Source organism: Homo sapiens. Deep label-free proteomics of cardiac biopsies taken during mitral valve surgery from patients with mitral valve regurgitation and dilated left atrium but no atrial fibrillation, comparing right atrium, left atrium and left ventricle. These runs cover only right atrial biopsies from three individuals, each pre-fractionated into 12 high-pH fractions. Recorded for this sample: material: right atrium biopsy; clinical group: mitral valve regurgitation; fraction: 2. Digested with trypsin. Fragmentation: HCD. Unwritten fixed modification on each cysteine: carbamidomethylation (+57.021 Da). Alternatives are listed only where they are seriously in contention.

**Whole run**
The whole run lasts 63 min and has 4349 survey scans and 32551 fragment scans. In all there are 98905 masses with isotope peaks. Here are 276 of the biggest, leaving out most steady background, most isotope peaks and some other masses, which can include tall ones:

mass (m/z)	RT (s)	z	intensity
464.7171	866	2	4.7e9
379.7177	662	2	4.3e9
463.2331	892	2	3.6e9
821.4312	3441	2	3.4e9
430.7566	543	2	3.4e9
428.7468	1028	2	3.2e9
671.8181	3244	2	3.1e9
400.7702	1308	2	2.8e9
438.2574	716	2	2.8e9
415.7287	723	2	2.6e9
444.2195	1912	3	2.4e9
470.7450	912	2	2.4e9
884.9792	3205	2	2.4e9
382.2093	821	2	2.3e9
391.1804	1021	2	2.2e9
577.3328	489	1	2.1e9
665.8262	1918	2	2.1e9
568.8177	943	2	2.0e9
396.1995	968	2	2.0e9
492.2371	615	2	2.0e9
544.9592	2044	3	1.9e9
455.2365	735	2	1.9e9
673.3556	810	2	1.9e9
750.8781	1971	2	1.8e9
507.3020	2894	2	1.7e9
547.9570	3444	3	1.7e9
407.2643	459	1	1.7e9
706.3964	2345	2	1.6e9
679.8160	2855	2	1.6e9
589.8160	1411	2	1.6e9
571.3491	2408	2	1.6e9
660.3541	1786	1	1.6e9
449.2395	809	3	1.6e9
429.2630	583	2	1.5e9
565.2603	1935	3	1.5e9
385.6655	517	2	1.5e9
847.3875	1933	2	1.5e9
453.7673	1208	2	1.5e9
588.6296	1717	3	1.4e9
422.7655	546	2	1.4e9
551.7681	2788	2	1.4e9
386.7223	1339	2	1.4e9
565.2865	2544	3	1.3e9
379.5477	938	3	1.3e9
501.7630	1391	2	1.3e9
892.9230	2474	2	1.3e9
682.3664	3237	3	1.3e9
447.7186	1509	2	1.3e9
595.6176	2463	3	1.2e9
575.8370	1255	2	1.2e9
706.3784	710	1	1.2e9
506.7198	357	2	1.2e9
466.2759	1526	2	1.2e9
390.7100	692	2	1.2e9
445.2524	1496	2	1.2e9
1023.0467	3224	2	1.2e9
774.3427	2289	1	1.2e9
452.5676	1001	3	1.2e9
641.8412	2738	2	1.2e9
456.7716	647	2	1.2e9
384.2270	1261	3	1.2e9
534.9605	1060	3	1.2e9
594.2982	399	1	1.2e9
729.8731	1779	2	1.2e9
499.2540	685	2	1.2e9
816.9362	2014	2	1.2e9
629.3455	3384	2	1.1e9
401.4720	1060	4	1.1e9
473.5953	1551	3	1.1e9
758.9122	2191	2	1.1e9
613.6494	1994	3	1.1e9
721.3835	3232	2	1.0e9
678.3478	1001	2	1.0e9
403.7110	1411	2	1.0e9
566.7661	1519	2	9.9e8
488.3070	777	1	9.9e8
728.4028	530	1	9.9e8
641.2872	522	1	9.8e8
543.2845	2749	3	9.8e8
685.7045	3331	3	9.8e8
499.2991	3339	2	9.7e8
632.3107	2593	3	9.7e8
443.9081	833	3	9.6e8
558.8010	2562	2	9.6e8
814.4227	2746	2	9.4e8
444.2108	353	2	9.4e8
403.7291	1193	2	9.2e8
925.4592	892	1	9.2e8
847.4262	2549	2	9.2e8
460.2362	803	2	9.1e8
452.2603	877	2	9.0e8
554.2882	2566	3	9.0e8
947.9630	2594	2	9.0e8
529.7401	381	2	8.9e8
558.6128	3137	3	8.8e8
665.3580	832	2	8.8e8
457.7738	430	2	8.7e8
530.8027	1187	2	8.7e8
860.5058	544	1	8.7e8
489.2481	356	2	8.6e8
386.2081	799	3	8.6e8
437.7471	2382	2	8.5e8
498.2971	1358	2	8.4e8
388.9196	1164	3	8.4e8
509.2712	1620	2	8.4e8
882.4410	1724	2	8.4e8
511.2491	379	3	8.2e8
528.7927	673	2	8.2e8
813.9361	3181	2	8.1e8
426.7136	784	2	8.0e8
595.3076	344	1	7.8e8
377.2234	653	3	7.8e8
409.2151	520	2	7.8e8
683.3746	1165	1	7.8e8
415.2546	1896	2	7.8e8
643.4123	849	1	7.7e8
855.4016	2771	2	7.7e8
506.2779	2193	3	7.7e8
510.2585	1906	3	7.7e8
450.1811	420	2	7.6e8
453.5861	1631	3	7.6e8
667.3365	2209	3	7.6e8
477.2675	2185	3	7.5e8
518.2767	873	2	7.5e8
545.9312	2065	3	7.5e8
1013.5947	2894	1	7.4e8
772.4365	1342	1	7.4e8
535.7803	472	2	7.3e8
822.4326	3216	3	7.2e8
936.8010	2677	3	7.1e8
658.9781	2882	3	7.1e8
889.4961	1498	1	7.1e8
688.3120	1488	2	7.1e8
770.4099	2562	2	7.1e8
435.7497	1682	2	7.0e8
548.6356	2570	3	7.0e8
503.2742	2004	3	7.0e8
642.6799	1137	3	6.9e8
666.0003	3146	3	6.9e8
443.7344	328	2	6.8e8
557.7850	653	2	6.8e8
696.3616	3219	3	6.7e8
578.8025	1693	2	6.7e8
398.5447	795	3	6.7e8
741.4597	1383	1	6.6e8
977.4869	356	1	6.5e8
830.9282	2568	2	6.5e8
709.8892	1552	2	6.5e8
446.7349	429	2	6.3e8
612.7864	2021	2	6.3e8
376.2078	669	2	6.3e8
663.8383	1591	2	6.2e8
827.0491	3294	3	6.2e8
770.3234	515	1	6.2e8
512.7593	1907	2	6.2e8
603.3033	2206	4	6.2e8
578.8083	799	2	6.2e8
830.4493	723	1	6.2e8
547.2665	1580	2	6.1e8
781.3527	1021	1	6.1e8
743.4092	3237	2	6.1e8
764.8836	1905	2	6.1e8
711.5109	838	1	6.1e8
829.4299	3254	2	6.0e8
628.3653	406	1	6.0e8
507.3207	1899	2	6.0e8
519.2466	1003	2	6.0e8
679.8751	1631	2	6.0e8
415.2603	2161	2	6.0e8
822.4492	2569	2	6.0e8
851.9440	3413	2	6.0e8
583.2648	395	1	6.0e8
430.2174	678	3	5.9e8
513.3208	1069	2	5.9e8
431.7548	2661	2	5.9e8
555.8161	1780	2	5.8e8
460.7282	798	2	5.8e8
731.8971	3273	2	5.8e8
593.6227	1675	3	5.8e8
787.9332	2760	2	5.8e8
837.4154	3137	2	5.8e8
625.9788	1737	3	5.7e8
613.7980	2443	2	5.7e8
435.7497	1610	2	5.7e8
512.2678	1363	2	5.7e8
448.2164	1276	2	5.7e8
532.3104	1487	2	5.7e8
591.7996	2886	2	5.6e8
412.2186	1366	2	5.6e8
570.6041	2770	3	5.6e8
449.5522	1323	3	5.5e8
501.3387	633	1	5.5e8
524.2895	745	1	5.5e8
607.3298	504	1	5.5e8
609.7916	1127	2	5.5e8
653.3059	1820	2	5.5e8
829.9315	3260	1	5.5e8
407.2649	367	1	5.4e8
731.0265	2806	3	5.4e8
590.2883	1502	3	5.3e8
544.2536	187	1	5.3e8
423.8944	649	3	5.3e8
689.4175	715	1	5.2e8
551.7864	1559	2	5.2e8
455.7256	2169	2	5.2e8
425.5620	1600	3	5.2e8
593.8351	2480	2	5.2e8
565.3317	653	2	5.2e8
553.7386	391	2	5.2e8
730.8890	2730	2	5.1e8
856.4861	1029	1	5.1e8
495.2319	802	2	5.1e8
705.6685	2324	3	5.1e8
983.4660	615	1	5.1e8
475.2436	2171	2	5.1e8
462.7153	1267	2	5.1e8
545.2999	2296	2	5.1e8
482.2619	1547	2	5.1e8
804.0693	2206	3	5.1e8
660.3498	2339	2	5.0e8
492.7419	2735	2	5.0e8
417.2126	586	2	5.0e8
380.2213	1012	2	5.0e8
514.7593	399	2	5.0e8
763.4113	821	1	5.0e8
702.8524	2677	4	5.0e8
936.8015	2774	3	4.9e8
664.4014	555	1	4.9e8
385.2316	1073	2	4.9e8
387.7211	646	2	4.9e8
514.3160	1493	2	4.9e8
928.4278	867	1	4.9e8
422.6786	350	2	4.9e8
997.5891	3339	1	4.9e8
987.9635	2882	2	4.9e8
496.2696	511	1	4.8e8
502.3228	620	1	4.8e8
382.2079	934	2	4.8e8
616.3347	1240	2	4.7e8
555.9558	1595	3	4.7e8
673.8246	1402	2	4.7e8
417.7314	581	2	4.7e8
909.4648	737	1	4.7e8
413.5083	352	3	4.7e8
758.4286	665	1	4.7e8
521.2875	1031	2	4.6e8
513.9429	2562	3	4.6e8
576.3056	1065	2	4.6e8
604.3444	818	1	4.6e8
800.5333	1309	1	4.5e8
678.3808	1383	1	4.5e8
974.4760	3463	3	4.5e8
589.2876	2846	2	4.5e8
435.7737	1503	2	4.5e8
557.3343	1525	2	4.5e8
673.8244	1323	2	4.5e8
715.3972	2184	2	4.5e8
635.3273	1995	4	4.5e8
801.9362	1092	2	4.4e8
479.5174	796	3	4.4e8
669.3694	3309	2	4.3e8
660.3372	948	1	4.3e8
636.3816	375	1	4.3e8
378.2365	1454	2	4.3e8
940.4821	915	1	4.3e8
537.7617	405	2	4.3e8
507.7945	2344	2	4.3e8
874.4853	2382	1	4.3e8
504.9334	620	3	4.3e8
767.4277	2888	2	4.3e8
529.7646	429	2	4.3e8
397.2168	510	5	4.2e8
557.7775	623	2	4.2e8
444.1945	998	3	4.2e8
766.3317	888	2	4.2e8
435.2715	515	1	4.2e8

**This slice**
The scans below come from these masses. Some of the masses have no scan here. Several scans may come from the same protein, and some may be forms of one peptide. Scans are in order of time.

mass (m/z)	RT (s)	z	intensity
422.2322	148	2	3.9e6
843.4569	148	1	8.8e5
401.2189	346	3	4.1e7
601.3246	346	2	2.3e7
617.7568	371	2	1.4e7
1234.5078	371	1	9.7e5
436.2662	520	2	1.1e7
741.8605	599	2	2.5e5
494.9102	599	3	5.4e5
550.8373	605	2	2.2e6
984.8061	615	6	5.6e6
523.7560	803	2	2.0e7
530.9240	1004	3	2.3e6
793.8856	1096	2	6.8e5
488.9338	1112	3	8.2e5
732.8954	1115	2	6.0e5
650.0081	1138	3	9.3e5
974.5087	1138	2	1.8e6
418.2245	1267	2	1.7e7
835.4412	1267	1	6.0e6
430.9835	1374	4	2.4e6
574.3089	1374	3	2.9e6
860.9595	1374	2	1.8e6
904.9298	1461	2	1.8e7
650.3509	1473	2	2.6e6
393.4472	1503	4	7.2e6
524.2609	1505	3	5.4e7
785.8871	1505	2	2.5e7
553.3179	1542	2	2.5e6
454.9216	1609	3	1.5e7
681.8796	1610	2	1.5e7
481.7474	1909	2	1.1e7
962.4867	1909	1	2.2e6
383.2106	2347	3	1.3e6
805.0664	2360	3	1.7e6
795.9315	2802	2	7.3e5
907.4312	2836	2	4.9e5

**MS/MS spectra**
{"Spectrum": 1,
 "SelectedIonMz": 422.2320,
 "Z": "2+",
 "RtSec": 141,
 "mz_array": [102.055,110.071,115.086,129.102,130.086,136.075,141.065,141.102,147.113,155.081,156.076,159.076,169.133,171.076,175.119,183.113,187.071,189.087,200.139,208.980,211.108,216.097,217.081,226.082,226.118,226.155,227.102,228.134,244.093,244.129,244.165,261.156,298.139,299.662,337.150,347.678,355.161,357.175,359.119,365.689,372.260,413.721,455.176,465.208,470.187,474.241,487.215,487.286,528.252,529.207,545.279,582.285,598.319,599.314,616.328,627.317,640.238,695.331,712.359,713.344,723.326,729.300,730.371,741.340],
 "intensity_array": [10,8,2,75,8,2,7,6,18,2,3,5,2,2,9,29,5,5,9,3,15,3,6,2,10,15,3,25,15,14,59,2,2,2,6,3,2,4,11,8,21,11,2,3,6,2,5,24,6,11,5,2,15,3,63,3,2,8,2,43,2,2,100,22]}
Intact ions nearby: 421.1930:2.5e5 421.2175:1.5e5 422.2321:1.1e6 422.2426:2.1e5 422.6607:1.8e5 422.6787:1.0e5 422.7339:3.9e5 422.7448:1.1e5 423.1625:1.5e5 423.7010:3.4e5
Ions assigned:
730.371  y6
129.102  y1-H2O
616.328  y5
244.165  y2
713.344  y6-NH3
228.134  b2
487.286  y4
372.260  y3
147.113  y1
226.155  y2-H2O
598.319  y5-H2O
211.108  b2-NH3
244.093  internal NE
244.129  internal DK
359.119  internal NED
413.721  parent-NH3++
102.055  immonium E
200.139  a2
130.086  y1-NH3
365.689  y6++
487.215  internal NEDK
357.175  b3
216.097  internal NE-CO
455.176  b4-NH3
226.082  internal NE-H2O
299.662  y5-H2O++
582.285  b5-H2O
712.359  y6-H2O
Possible sequences:
1. LNEDKPK (99%)

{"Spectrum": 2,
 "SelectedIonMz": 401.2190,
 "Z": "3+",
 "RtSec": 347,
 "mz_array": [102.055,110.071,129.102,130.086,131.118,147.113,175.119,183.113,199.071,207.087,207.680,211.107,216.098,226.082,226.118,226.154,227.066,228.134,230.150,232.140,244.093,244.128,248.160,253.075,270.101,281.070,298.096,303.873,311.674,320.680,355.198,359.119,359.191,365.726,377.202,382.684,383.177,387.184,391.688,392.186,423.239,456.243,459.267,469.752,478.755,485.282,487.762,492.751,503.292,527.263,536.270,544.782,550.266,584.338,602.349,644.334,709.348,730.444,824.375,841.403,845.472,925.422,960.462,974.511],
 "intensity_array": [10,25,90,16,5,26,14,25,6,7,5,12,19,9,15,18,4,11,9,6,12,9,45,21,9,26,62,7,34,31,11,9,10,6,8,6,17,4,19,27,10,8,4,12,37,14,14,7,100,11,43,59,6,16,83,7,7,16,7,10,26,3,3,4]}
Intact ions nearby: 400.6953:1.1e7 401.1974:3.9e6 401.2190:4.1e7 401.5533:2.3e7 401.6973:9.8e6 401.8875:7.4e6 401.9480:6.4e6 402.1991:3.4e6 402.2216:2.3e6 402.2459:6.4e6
Against scan 1, this peptide measures about 358.19 Da heavier. Recurring here: scan 1's b2 and y1. Moved by the same mass, divided by the ion's charge: that scan's y2 to 602.349 (y5 here), y3 to 730.444 (y6 here), y4 to 845.472 (y7 here), y5 to 974.511 (y8 here), y6++ to 544.782 (y9++ here).
Ions assigned:
129.102  y1-H2O
602.349  y5
544.782  y9++
248.160  y2
536.270  y9-NH3++
478.755  y8-H2O++
147.113  y1
845.472  y7
584.338  y5-H2O
730.444  y6
130.086  y1-NH3
487.762  y8++
211.107  b2-NH3
355.198  internal PKE
228.134  b2
359.191  y3-H2O
423.239  y7++
102.055  immonium E
359.119  internal NED
230.150  y2-H2O
377.202  y3
456.243  internal PKET
365.726  y6++
974.511  y8
Possible sequences:
1. LNEDKPKETK (99%)

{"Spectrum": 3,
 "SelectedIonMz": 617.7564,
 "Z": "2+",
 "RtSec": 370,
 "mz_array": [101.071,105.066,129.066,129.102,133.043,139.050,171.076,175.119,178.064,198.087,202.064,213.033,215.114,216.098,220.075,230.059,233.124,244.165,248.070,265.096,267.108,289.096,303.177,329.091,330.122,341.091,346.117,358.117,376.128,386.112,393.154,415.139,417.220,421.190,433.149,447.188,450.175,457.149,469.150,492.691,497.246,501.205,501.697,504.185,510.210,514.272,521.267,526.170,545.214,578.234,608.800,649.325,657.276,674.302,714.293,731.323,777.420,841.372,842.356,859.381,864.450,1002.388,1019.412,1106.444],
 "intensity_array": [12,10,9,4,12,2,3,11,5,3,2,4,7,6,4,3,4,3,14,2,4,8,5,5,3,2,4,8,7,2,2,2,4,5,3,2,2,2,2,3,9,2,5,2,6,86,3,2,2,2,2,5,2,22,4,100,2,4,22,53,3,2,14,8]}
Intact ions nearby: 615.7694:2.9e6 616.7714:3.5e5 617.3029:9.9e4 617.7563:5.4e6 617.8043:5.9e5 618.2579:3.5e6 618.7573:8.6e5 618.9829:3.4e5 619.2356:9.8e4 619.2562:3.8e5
Ions assigned:
731.323  y6
514.272  y4
859.381  y7
842.356  y7-NH3
674.302  y5
248.070  internal SC
1019.412  y8
133.043  immonium C(cam)
101.071  a2
175.119  y1
129.066  b2
497.246  y4-NH3
289.096  internal CQ
1106.444  y9
358.117  b4-H2O
376.128  b4
510.210  y8++
216.098  b3
303.177  y2
501.697  y8-NH3++
346.117  internal CQG
220.075  internal SC-CO
714.293  y6-NH3
417.220  y3
198.087  b3-H2O
433.149  internal SCQG
230.059  internal SC-H2O
1002.388  y8-NH3
545.214  y9-NH3++
504.185  b5
657.276  y5-NH3
Possible sequences:
1. GASCQGCPNQR (99%)

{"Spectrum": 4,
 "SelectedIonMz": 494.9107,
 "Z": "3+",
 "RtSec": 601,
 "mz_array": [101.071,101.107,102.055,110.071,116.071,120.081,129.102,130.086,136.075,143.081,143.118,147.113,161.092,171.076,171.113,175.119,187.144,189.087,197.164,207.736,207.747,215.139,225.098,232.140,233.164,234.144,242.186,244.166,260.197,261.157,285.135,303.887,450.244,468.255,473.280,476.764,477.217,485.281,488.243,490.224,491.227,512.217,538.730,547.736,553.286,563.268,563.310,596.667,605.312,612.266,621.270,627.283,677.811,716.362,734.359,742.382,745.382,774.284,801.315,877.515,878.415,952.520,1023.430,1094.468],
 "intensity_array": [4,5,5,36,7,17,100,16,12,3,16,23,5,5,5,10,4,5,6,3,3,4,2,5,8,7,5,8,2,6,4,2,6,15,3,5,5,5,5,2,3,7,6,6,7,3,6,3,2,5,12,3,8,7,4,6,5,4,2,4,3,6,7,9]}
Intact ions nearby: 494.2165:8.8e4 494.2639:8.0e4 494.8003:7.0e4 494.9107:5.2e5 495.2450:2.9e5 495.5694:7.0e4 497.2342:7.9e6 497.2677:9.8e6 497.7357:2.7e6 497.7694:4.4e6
Ions assigned:
129.102  y1-H2O
110.071  immonium H
147.113  y1
120.081  immonium F
130.086  y1-NH3
468.255  y4
621.270  y10++
1094.468  y9
677.811  y11++
512.217  y8++
1023.430  y8
547.736  y9++
538.730  y9-H2O++
450.244  y4-H2O
102.055  immonium E
612.266  y10-H2O++
101.107  a1
242.186  b2
734.359  y6
605.312  y5
Possible sequences:
1. KLFACEEHPSHK (99%)

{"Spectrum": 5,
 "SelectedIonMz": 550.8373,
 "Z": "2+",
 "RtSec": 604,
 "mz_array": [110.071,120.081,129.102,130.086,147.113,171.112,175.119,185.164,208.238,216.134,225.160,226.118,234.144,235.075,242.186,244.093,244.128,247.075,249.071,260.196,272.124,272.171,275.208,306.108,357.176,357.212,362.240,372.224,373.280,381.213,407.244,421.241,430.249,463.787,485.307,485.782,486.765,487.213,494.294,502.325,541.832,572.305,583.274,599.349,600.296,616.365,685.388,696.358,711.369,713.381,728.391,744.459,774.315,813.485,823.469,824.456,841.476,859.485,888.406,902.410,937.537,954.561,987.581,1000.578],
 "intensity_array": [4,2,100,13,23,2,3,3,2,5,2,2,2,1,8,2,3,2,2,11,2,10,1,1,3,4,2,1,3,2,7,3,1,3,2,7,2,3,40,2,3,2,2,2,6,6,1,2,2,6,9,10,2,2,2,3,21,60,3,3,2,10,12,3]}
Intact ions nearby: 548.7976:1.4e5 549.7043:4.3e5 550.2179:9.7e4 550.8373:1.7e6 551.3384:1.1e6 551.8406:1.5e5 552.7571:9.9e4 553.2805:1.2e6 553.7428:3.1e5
Ions assigned:
129.102  y1-H2O
859.485  y7
494.294  y8++
147.113  y1
841.476  b7
130.086  y1-NH3
987.581  y8
260.196  y2
744.459  y6
954.561  b8
728.391  b6
242.186  b2
485.782  y8-NH3++
616.365  y5
216.134  internal KD-CO
357.212  b3
824.456  b7-NH3
421.241  b7++
357.176  internal NEI
541.832  parent-H2O++
373.280  y3
487.213  internal DKNE
244.128  internal KD
244.093  internal NE
711.369  b6-NH3
813.485  a7
225.160  b2-NH3
823.469  b7-H2O
937.537  b8-NH3
599.349  b5
502.325  y4
485.307  b4
372.224  internal KDK
430.249  y7++
Possible sequences:
1. IKDKNEILK (99%)

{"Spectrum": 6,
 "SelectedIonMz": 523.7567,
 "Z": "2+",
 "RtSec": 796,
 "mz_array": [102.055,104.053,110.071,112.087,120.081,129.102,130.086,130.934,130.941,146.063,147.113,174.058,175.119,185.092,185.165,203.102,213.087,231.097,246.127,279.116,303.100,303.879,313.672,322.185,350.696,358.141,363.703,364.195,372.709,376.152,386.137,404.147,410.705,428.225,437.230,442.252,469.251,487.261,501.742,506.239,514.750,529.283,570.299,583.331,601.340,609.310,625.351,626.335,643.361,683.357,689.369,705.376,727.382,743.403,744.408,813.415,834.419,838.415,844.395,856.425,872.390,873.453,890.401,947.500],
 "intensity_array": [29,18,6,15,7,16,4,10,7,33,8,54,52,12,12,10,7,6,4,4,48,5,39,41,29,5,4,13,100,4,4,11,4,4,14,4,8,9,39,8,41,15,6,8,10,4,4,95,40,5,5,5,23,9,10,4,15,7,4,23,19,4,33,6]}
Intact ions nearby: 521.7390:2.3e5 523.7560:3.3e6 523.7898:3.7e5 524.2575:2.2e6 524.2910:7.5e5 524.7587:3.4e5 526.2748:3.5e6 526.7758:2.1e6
Ions assigned:
372.709  y6++
626.335  y5-NH3
174.058  b1
175.119  y1
303.100  b2
514.750  parent-H2O++
322.185  y5++
643.361  y5
313.672  y5-NH3++
146.063  a1
102.055  immonium E
727.382  y6-NH3
856.425  y7-NH3
872.390  b7
104.053  immonium M
112.087  immonium R-NH3
529.283  y4-NH3
437.230  y7++
364.195  y6-NH3++
185.092  internal PS
404.147  b3
744.408  y6
203.102  internal ET-CO
469.251  internal PSQR
213.087  internal ET-H2O
231.097  internal ET
625.351  y5-H2O
363.703  y6-H2O++
844.395  a7
442.252  y3-NH3
428.225  y7-H2O++
873.453  y7
376.152  a3
386.137  b3-H2O
Possible sequences:
1. (ac)-METPSQRR (98%)

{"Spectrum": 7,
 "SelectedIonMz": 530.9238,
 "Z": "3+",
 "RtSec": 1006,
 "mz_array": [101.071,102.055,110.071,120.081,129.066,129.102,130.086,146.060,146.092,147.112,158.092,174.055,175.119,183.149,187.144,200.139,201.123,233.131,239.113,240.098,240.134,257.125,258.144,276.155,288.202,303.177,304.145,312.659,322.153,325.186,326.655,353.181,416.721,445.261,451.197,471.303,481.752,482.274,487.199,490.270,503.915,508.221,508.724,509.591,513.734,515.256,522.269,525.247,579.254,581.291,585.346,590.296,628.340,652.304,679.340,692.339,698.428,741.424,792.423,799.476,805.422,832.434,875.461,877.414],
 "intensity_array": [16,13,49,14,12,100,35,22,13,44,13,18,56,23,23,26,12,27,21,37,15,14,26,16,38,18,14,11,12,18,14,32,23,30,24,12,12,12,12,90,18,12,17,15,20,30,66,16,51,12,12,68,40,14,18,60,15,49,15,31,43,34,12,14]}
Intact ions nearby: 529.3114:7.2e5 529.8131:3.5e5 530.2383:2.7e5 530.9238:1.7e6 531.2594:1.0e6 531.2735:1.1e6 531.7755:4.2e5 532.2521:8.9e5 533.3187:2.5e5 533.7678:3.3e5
Ions assigned:
129.102  y1-H2O
110.071  immonium H
147.112  y1
130.086  y1-NH3
258.144  b2
513.734  b8++
679.340  y5
276.155  y2
101.071  immonium Q
525.247  parent-NH3+++
240.134  b2-H2O
509.591  parent-CH4SO+++
792.423  y6
652.304  b5
326.655  b5++
102.055  immonium E
875.461  y7-CH4SO
Possible sequences:
1. KEQEHM(ox)INW(kyn)VEK (85%)
2. something else (15%)

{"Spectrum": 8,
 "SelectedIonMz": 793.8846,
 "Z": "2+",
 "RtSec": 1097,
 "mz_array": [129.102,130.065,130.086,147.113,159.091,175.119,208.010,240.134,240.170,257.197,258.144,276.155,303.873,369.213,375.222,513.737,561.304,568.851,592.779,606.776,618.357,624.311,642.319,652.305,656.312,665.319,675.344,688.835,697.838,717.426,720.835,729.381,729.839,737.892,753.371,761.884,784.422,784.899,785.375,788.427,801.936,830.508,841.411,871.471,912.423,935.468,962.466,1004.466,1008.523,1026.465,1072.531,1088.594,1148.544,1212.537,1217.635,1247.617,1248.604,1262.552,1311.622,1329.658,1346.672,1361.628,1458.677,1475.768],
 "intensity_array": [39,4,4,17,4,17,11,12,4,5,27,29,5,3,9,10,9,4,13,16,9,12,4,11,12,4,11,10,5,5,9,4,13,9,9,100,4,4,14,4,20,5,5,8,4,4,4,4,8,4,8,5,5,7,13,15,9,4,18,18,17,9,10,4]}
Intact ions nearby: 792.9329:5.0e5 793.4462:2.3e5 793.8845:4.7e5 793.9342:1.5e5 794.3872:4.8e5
Compared with scan 7, this peptide measures about 3.99 Da lighter. Shared peaks include scan 7's b2, b5, b8++, y1 and y2. Shifted by that mass: that scan's y5 to 675.344, y6 to 788.427.
Ions assigned:
761.884  parent-CH4SO++
129.102  y1-H2O
276.155  y2
258.144  b2
1311.622  b10
147.113  y1
606.776  b9++
1247.617  b10-CH4SO
785.375  parent-NH3++
592.779  y9-NH3++
729.839  y11++
240.134  b2-H2O
624.311  a5
656.312  b10++
675.344  y5
652.305  b5
1458.677  y11
513.737  b8++
720.835  b11++
375.222  y3
561.304  y4
1008.523  y8-CH4SO
871.471  y7-CH4SO
1072.531  y8
1212.537  b9
1148.544  b9-CH4SO
697.838  y11-CH4SO++
935.468  y7
130.086  y1-NH3
665.319  y10++
1026.465  b8
159.091  immonium W
912.423  b7
962.466  b8-CH4SO
788.427  y6
Possible sequences:
1. KEQEHM(ox)INWVEK (99%)

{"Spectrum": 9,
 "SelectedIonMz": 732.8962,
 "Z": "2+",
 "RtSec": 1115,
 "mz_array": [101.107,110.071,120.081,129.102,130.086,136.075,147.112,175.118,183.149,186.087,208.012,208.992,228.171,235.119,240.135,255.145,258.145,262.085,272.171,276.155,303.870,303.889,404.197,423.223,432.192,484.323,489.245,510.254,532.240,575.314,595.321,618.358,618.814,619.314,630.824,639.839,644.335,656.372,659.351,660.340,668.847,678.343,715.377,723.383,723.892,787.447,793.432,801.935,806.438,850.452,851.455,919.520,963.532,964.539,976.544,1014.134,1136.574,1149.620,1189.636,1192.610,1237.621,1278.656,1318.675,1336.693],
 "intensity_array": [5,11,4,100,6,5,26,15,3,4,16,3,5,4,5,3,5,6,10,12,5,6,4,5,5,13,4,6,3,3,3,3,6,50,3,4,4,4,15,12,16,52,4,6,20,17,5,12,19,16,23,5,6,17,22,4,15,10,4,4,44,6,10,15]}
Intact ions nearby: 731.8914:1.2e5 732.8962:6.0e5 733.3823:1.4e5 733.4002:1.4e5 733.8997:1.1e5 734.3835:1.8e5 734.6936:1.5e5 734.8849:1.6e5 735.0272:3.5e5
Ions assigned:
129.102  y1-H2O
678.343  y6
619.314  y11++
1237.621  y11
147.112  y1
976.544  y9
723.892  parent-H2O++
806.438  y7
787.447  b7
668.847  y12++
1336.693  y12
1136.574  y10
659.351  b6
276.155  y2
1318.675  b12
510.254  y4
130.086  y1-NH3
262.085  internal TC
423.223  y3
228.171  b2
101.107  a1
432.192  internal TCGI
258.145  y2-H2O
919.520  y8
1189.636  b11
120.081  immonium F
489.245  b4
595.321  b11++
532.240  internal PASFE
Possible sequences:
1. KVTCGIKPASFEK (99%)

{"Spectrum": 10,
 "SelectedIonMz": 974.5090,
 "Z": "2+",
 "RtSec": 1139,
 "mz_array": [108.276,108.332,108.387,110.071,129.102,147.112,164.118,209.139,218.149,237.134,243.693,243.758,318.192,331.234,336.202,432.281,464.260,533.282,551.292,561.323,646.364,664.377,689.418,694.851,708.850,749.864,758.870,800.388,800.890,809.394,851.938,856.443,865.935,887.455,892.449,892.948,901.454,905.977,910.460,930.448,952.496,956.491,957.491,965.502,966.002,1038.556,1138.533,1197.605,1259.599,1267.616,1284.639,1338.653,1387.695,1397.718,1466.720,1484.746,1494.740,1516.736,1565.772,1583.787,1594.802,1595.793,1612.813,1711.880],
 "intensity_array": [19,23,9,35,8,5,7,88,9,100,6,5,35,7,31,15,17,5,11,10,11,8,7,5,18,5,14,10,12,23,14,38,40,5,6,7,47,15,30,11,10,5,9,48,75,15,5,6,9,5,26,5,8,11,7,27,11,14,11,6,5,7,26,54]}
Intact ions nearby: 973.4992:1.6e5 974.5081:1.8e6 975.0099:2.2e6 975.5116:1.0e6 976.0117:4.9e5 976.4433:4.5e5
Ions assigned:
237.134  b2
209.139  a2
966.002  parent-NH3++
1711.880  y15
965.502  parent-H2O++
901.454  b16++
865.935  b15++
856.443  y15++
318.192  b3-H2O
110.071  immonium H
336.202  b3
1484.746  y13
1284.639  y11
1612.813  y14
809.394  b14++
464.260  b4
905.977  y16++
432.281  y4
1516.736  b13
758.870  b13++
800.890  b14-H2O++ M+1
646.364  b6-H2O
551.292  b5
1397.718  y12
800.388  b14-H2O++
561.323  y5
1259.599  b11
218.149  y2
129.102  y1-H2O
664.377  b6
1387.695  b12
892.948  b16-NH3++
331.234  y3
689.418  y6
1595.793  y14-NH3
1197.605  y10
892.449  b16-H2O++
533.282  b5-H2O
1267.616  y11-NH3
749.864  b13-H2O++
1594.802  y14-H2O
147.112  y1
Possible sequences:
1. HVVQSISTQQEKETIAK with a sodium ion in place of a proton (+21.982 Da) (unlocalised) (90%)

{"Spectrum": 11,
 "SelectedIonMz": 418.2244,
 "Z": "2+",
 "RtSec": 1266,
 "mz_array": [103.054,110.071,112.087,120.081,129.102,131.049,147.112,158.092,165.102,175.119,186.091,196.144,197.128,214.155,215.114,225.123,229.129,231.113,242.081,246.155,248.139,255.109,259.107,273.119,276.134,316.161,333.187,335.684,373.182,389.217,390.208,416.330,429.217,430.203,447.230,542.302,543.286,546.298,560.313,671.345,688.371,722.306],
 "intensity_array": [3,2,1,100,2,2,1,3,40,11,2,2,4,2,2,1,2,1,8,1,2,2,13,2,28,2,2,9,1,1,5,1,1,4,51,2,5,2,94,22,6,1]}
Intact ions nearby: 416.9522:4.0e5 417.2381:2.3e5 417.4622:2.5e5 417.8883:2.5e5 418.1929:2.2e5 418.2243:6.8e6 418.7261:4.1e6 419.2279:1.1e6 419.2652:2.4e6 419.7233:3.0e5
Ions assigned:
120.081  immonium F
560.313  y6
447.230  y5
276.134  b2
671.345  y7-NH3
259.107  b2-NH3
175.119  y1
335.684  y7-H2O++
688.371  y7
390.208  y4
543.286  y6-NH3
430.203  y5-NH3
158.092  y1-NH3
229.129  y2-NH3
248.139  a2
215.114  y5-H2O++
542.302  y6-H2O
316.161  y3-NH3
273.119  internal GGSA
333.187  y3
389.217  b3
373.182  y4-NH3
246.155  y2
112.087  immonium R-NH3
429.217  b4-NH3
Possible sequences:
1. FQLGGSAR (99%)

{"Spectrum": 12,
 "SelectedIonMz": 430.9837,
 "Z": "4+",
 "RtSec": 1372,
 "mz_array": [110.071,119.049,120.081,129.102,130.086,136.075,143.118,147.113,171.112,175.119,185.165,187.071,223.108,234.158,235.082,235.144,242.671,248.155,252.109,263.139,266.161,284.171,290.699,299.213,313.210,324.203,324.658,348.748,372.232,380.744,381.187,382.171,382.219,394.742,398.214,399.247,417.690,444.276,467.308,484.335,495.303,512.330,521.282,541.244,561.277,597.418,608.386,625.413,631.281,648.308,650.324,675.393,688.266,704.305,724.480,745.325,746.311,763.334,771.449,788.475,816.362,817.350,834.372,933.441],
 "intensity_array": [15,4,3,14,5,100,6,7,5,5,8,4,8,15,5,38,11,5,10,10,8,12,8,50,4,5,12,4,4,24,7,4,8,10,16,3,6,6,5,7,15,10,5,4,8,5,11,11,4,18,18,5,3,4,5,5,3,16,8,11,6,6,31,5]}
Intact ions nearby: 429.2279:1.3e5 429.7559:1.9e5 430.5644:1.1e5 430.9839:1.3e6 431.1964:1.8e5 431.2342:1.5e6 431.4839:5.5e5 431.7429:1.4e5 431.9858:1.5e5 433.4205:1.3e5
Ions assigned:
136.075  immonium Y
235.144  internal YV-CO
834.372  y7
648.308  y5
763.334  y6
398.214  y3
110.071  immonium H
495.303  b4-NH3
129.102  y1-H2O
284.171  y2
324.658  y5++
788.475  b6
608.386  b5-NH3
625.413  b5
263.139  internal YV
512.330  b4
394.742  b6++
252.109  internal NH
561.277  y4
382.219  b3-NH3
266.161  y2-H2O
771.449  b6-NH3
484.335  a4
381.187  y3-NH3
147.113  y1
816.362  y7-H2O
817.350  y7-NH3
417.690  y7++
143.118  internal VA-CO
444.276  b7++
933.441  y8
248.155  b4-NH3++
171.112  internal VA
130.086  y1-NH3
745.325  y6-H2O
597.418  a5
313.210  b5++
631.281  y5-NH3
382.171  y6++
187.071  internal AD
399.247  b3
746.311  y6-NH3
Possible sequences:
1. KRNLLYVADSYNHK (99%)

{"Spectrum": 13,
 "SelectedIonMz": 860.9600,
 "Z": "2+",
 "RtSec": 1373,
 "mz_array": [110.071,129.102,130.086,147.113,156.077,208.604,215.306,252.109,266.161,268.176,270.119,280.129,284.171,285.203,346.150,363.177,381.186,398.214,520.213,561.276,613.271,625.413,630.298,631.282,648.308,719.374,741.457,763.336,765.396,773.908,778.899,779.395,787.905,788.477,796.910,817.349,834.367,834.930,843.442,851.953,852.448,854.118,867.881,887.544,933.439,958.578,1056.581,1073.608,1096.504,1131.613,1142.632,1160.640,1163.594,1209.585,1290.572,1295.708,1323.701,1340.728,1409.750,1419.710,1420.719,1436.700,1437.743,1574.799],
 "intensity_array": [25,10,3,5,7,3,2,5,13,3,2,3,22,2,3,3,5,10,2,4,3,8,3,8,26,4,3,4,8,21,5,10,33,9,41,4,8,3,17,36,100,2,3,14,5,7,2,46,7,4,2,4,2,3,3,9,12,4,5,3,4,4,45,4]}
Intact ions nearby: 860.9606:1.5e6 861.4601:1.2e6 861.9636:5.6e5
The same neutral mass as scan 12, in a different charge state and at about the same time. Recurring here: scan 12's y1, y2, y3, y4, y5, y6, y7 and y8.
Ions assigned:
852.448  parent-NH3++
1073.608  b9
1437.743  b12
796.910  y13++
851.953  parent-H2O++
787.905  b13++
648.308  y5
110.071  immonium H
284.171  y2
887.544  b7
266.161  y2-H2O
1323.701  b11
779.395  b13-NH3++
129.102  y1-H2O
398.214  y3
788.477  b6
1295.708  a11
625.413  b5
834.367  y7
631.282  y5-NH3
958.578  b8
1096.504  y9
778.899  b13-H2O++
1409.750  a12
933.439  y8
147.113  y1
252.109  internal NH
381.186  y3-NH3
763.336  y6
817.349  y7-NH3
1436.700  y12
1160.640  b10
719.374  b12++
1574.799  b13
561.276  y4
1420.719  b12-NH3
630.298  y5-H2O
1209.585  y10
130.086  y1-NH3
268.176  b2-NH3
1056.581  b9-NH3
285.203  b2
1142.632  b10-H2O
Possible sequences:
1. KRNLLYVADSYNHK (99%)

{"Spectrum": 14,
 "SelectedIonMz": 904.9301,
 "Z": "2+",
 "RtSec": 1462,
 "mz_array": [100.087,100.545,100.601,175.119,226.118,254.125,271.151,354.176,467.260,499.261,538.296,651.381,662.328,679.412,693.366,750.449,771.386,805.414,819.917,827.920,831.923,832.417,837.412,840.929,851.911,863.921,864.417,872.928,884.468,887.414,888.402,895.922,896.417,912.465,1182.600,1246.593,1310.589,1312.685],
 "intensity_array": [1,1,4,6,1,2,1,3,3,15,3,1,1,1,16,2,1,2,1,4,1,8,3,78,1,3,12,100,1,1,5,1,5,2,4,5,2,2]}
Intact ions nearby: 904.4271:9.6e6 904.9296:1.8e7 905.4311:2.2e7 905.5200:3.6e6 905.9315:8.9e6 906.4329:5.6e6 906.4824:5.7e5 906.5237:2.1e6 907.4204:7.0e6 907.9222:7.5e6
Ions assigned:
872.928  parent-CH4SO++
499.261  b4
175.119  y1
1246.593  y10-CH4SO
896.417  parent-NH3++
912.465  b7
1310.589  y10
254.125  b2-NH3
895.922  parent-H2O++
271.151  b2
662.328  b5
884.468  a7
Possible sequences:
1. NRLDYHISVQNM(ox)M(ox)R (90%)

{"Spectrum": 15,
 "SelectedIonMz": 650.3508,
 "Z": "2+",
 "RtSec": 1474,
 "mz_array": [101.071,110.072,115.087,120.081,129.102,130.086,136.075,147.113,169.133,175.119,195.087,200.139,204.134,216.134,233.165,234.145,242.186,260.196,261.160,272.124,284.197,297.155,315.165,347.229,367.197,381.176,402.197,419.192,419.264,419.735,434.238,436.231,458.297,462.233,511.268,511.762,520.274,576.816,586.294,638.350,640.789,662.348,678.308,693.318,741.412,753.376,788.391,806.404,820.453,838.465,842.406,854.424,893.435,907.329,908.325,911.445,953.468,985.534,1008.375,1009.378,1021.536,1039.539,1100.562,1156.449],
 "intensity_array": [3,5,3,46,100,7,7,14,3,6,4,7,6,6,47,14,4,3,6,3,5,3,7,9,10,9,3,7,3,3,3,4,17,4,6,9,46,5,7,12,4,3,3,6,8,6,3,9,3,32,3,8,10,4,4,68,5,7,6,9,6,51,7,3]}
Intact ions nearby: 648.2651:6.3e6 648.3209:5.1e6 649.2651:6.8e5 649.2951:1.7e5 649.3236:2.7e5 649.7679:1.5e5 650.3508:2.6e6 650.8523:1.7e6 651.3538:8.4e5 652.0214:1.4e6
Ions assigned:
129.102  y1-H2O
911.445  y8
1039.539  y9
233.165  a2
520.274  y9++
120.081  immonium F
234.145  y2
147.113  y1
638.350  y5
893.435  y8-H2O
511.762  y9-NH3++
347.229  y3
854.424  y7
130.086  y1-NH3
136.075  immonium Y
753.376  y6
511.268  y9-H2O++
261.160  b2
1021.536  y9-H2O
216.134  y2-H2O
953.468  b8
576.816  y10++
242.186  internal IK
402.197  internal KGTD
662.348  b6
101.071  immonium Q
Possible sequences:
1. FIKGTDYQLSK (99%)

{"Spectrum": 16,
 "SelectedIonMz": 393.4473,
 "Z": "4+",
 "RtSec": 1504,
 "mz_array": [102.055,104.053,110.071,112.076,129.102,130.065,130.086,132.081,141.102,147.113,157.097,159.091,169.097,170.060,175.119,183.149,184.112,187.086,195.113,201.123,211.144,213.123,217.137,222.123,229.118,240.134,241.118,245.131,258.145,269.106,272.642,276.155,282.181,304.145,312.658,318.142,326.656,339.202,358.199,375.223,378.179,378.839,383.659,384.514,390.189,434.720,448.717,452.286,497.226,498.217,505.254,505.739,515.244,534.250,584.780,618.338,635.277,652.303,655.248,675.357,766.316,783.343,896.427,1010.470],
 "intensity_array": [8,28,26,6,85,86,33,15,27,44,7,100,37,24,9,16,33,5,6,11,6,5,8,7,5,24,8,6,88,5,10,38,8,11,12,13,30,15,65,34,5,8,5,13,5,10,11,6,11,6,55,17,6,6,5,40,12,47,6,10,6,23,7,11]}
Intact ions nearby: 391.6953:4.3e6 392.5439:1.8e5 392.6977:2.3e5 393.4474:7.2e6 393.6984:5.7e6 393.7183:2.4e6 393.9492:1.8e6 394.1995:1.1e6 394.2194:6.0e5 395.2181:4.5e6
Relative to scan 8, this peptide measures about 15.99 Da lighter. The peaks in common include scan 8's b2, b5, y1, y2 and y3. Moved by the same mass, divided by the ion's charge: scan 8's b7 to 896.427, b8 to 1010.470, b8++ to 505.739.
Ions assigned:
159.091  immonium W
258.145  b2
129.102  y1-H2O
358.199  y3-NH3
652.303  b5
147.113  y1
276.155  y2
375.223  y3
130.086  y1-NH3
326.656  b5++
104.053  immonium M
110.071  immonium H
240.134  b2-H2O
783.343  b6
505.739  b8++
318.142  b5-NH3++
635.277  b5-NH3
1010.470  b8
448.717  b7++
201.123  internal VE-CO
272.642  y4-NH3++
102.055  immonium E
241.118  b2-NH3
217.137  internal MI-CO
896.427  b7
515.244  b4
766.316  b6-NH3
498.217  b4-NH3
245.131  internal MI
383.659  b6-NH3++
229.118  internal VE
584.780  y9-NH3++
269.106  internal HM
Possible sequences:
1. KEQEHMINWVEK (99%)

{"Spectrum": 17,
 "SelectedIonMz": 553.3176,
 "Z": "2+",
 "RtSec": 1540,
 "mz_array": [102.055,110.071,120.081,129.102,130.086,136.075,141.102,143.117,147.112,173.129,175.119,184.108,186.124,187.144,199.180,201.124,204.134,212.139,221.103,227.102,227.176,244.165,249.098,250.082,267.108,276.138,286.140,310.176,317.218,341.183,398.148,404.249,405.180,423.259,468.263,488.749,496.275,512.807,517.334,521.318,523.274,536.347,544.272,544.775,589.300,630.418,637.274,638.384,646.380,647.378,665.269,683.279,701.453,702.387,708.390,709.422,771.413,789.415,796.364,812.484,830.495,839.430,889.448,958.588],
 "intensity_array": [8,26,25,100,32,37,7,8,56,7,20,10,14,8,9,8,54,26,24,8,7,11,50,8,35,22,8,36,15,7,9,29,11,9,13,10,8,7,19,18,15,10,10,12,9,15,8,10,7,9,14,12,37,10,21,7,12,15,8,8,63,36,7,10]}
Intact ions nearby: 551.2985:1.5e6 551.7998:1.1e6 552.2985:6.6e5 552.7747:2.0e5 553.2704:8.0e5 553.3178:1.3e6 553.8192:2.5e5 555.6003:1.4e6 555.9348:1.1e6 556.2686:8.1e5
Ions assigned:
129.102  y1-H2O
830.495  y8
147.112  y1
204.134  y2
701.453  y7
130.086  y1-NH3
404.249  y4
212.139  b2-CH4SO
276.138  b2
517.334  y5
521.318  parent-CH4SO++
317.218  y3
789.415  b7
630.418  y6
186.124  y2-H2O
771.413  b7-H2O
405.180  b3
958.588  y9
702.387  b6
638.384  b6-CH4SO
589.300  b5
812.484  y8-H2O
102.055  immonium E
341.183  b3-CH4SO
Possible sequences:
1. M(ox)KEALLSIGK (99%)

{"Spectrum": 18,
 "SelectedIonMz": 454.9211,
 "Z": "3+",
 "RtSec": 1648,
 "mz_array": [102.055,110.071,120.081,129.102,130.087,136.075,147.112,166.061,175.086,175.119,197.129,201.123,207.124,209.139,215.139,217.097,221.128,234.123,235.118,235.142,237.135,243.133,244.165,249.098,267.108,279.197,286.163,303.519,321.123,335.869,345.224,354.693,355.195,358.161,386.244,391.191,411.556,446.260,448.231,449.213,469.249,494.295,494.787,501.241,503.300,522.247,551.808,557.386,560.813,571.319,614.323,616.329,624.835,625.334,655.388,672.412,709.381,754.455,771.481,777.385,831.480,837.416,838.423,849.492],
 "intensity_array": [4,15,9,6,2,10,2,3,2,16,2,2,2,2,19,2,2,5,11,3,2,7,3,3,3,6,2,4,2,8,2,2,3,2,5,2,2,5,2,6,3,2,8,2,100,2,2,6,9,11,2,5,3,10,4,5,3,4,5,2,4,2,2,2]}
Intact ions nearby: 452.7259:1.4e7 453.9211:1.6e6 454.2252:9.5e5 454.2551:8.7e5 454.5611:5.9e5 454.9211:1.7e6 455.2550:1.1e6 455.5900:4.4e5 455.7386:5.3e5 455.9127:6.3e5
Ions assigned:
503.300  y8++
215.139  a2
175.119  y1
110.071  immonium H
235.118  internal PH
625.334  y10++
560.813  y9++
494.787  y8-NH3++
335.869  y8+++
243.133  b2
279.197  y4++
557.386  y4
449.213  internal DPHV
386.244  y6++
446.260  y7-NH3++
616.329  y10-H2O++
771.481  y6
672.412  y5
754.455  y6-NH3
655.388  y5-NH3
102.055  immonium E
494.295  y8-H2O++
551.808  y9-H2O++
358.161  b3
209.139  internal HV-CO
207.124  internal PH-CO
237.135  internal HV
Possible sequences:
1. LEDPHVDIIRR (99%)

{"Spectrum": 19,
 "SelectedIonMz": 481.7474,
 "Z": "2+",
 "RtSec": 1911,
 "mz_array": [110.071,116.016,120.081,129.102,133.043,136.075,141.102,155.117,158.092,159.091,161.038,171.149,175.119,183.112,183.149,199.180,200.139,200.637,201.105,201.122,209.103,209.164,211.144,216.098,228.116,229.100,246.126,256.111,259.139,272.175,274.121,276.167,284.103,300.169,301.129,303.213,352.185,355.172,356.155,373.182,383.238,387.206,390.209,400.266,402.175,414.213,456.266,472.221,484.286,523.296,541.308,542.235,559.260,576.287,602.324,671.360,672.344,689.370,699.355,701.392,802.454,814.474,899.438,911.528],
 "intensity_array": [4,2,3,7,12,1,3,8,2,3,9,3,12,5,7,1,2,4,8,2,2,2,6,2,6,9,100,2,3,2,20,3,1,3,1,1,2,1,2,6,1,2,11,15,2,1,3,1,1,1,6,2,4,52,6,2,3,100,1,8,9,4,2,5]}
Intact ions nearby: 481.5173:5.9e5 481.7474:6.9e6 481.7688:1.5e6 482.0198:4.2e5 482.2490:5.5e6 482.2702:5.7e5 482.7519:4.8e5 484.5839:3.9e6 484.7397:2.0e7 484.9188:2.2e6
Ions assigned:
246.126  a2
689.370  y5
576.287  y4
274.121  b2
133.043  a1
175.119  y1
390.209  y3
802.454  y6
373.182  y3-NH3
559.260  y4-NH3
259.139  y2-NH3
300.169  internal IW
672.344  y5-NH3
276.167  y2
159.091  immonium W
402.175  internal WNT
387.206  b3
671.360  y5-H2O
216.098  internal NT
256.111  b2-H2O
158.092  y1-NH3
272.175  internal IW-CO
301.129  internal WN
414.213  internal IWN
Possible sequences:
1. CIIWNTR (99%)

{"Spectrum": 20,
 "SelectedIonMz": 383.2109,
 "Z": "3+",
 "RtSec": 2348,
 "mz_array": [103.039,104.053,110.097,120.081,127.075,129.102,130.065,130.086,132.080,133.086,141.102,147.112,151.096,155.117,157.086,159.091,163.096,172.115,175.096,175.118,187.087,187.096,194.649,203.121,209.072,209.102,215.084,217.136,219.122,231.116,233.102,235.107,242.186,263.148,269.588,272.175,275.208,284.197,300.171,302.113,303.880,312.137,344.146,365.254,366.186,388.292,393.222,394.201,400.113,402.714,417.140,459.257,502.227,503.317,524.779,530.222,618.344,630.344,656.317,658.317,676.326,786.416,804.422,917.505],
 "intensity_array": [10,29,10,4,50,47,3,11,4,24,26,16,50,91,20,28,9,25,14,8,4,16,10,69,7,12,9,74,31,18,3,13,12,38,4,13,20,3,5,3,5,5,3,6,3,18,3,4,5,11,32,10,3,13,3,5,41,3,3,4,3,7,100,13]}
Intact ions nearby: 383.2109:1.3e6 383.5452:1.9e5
Ions assigned:
804.422  y6
203.121  a2
129.102  y1-H2O
618.344  y5
417.140  internal WDD
104.053  immonium M
159.091  immonium W
275.208  y2
231.116  b2
388.292  y3
147.112  y1
917.505  y7
503.317  y4
130.086  y1-NH3
402.714  y6++
194.649  y3++
459.257  y7++
786.416  y6-H2O
530.222  internal IWDD
394.201  y6-NH3++
344.146  internal DDL
524.779  y8++
Possible sequences:
1. VMIWDDLKK (99%)

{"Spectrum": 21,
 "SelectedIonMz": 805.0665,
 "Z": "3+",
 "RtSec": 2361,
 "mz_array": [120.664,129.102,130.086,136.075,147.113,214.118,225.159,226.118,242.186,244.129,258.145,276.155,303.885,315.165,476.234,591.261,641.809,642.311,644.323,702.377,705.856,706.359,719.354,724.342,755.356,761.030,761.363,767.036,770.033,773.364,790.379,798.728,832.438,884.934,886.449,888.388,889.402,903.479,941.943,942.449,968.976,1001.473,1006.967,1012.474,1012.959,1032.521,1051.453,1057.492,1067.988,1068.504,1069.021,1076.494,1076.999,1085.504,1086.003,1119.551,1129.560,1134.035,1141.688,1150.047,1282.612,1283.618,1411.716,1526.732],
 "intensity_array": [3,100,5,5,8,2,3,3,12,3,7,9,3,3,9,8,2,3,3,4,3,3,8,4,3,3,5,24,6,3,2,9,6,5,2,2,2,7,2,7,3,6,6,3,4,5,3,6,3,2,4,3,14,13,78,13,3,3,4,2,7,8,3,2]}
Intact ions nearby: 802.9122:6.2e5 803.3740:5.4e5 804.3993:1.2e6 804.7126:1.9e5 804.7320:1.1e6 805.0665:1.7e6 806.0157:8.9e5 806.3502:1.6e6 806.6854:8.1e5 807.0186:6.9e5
Ions assigned: -
Possible sequences: no peptide assigned

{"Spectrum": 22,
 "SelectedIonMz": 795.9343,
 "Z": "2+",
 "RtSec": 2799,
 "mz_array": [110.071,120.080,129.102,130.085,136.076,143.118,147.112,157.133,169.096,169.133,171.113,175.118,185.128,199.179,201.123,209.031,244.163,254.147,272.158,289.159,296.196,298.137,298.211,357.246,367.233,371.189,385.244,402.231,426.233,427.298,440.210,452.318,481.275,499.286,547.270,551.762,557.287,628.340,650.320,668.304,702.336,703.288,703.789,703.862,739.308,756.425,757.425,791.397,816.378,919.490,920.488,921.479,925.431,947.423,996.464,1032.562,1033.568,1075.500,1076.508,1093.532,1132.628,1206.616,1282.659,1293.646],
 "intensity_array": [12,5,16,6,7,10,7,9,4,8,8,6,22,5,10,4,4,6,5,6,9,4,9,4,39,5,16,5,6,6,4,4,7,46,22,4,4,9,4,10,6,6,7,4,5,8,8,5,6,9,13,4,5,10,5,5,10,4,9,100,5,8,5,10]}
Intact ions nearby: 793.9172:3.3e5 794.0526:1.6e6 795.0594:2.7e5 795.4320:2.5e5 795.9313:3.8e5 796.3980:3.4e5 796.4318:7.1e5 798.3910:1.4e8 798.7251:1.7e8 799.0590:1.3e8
Ions assigned:
1093.532  y9
367.233  b4-H2O
547.270  y9++
185.128  b2
385.244  b4
129.102  y1-H2O
201.123  internal LS
668.304  y5
1293.646  y11
157.133  a2
1076.508  y9-NH3
298.211  b3
1206.616  y10
147.112  y1
426.233  internal PAEK
254.147  internal ALS-H2O
130.085  y1-NH3
120.080  immonium F
272.158  internal ALS
169.096  internal PA
357.246  a4
298.137  internal PAE
Possible sequences:
1. LALSIPAEKFENMK (99%)

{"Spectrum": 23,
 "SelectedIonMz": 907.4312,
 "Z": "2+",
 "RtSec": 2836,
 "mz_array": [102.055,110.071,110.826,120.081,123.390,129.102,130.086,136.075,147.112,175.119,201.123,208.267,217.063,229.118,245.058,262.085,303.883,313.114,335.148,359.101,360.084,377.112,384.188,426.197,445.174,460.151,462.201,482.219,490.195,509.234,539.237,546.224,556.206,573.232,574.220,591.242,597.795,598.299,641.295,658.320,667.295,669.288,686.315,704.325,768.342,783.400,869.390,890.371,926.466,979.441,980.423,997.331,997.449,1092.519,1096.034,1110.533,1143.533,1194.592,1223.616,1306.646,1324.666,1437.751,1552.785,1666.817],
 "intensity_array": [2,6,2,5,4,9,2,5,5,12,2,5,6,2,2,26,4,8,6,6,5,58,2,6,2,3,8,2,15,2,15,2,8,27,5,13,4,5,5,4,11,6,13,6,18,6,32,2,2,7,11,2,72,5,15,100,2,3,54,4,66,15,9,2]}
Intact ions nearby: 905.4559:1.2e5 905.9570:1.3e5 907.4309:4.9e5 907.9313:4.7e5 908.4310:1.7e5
Ions assigned:
1110.533  y9
997.449  y8
1324.666  y11
377.112  b3
1223.616  y10
869.390  y7
573.232  b5-H2O
262.085  b2
768.342  y6
490.195  b4
1437.751  y12
539.237  y4
686.315  b6-H2O
591.242  b5
175.119  y1
980.423  y8-NH3
667.295  y5
1552.785  y13
313.114  b3-CH4SO
462.201  a4
979.441  y8-H2O
335.148  y2
704.325  b6
359.101  b3-H2O
426.197  y7-H2O++
360.084  b3-NH3
574.220  b5-NH3
120.081  immonium F
1092.519  y9-H2O
1306.646  y11-H2O
245.058  b2-NH3
229.118  internal DL
201.123  internal DL-CO
482.219  y3
1666.817  y14
Possible sequences:
1. M(ox)NDLTIIQTTQGFCR (99%)

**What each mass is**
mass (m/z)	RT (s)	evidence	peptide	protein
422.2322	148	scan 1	LNEDKPK	FKBP3
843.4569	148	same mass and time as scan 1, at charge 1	LNEDKPK	FKBP3
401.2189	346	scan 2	LNEDKPKETK	FKBP3
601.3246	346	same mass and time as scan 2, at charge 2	LNEDKPKETK	FKBP3
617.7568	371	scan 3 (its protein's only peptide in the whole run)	GASCQGCPNQR	NUBP1 (rests on one peptide)
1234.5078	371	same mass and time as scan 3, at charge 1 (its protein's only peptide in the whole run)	GASCQGCPNQR	NUBP1 (rests on one peptide)
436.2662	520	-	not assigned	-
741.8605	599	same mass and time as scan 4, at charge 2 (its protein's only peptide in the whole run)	KLFACEEHPSHK	BAG5 (rests on one peptide)
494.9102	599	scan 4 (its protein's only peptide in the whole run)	KLFACEEHPSHK	BAG5 (rests on one peptide)
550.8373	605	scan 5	IKDKNEILK	UACA
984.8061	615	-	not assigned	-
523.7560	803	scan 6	(ac)-METPSQRR	LMNA
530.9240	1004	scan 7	KEQEHM(ox)INW(kyn)VEK	ATP5PB
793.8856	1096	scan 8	KEQEHM(ox)INWVEK	ATP5PB
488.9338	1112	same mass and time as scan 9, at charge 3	KVTCGIKPASFEK	WNK2
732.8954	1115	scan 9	KVTCGIKPASFEK	WNK2
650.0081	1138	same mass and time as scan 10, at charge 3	HVVQSISTQQEKETIAK with a sodium ion in place of a proton (+21.982 Da) (unlocalised)	ATP5PB
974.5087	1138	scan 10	HVVQSISTQQEKETIAK with a sodium ion in place of a proton (+21.982 Da) (unlocalised)	ATP5PB
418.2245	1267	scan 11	FQLGGSAR	C11orf68
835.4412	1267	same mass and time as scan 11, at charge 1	FQLGGSAR	C11orf68
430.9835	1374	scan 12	KRNLLYVADSYNHK	NHLRC2
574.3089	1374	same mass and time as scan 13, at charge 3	KRNLLYVADSYNHK	NHLRC2
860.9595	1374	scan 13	KRNLLYVADSYNHK	NHLRC2
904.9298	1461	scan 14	NRLDYHISVQNM(ox)M(ox)R	ATP5PB
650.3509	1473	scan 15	FIKGTDYQLSK	YARS1
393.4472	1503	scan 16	KEQEHMINWVEK	ATP5PB
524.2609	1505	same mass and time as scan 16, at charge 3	KEQEHMINWVEK	ATP5PB
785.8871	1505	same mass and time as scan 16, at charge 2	KEQEHMINWVEK	ATP5PB
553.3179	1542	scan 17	M(ox)KEALLSIGK	FAM136A
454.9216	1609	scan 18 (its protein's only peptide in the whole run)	LEDPHVDIIRR	TMEM43 (rests on one peptide)
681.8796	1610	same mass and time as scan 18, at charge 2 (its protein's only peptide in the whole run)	LEDPHVDIIRR	TMEM43 (rests on one peptide)
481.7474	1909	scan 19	CIIWNTR	DYSF
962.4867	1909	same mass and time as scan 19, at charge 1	CIIWNTR	DYSF
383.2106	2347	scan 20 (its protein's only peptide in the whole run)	VMIWDDLKK	WDR45B (rests on one peptide)
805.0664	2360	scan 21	not assigned	-
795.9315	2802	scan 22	LALSIPAEKFENMK	UACA
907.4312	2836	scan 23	M(ox)NDLTIIQTTQGFCR	PGM2

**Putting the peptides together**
- Scans 1 and 2: 2 peptides of Peptidyl-prolyl cis-trans isomerase FKBP3 (FKBP3, Q00688). These scans cover residues 90-99 of its 224 residues.
- Scans 5 and 22: 2 peptides of Uveal autoantigen with coiled-coil domains and ankyrin repeats (UACA, Q9BZF9). These scans cover residues 623-636 and 900-908 of its 1416 residues.
- Scans 7, 8, 10, 14 and 16: 3 peptides of ATP synthase peripheral stalk subunit b, mitochondrial (ATP5PB, P24539). These scans cover residues 195-208 and 210-238 of its 256 residues.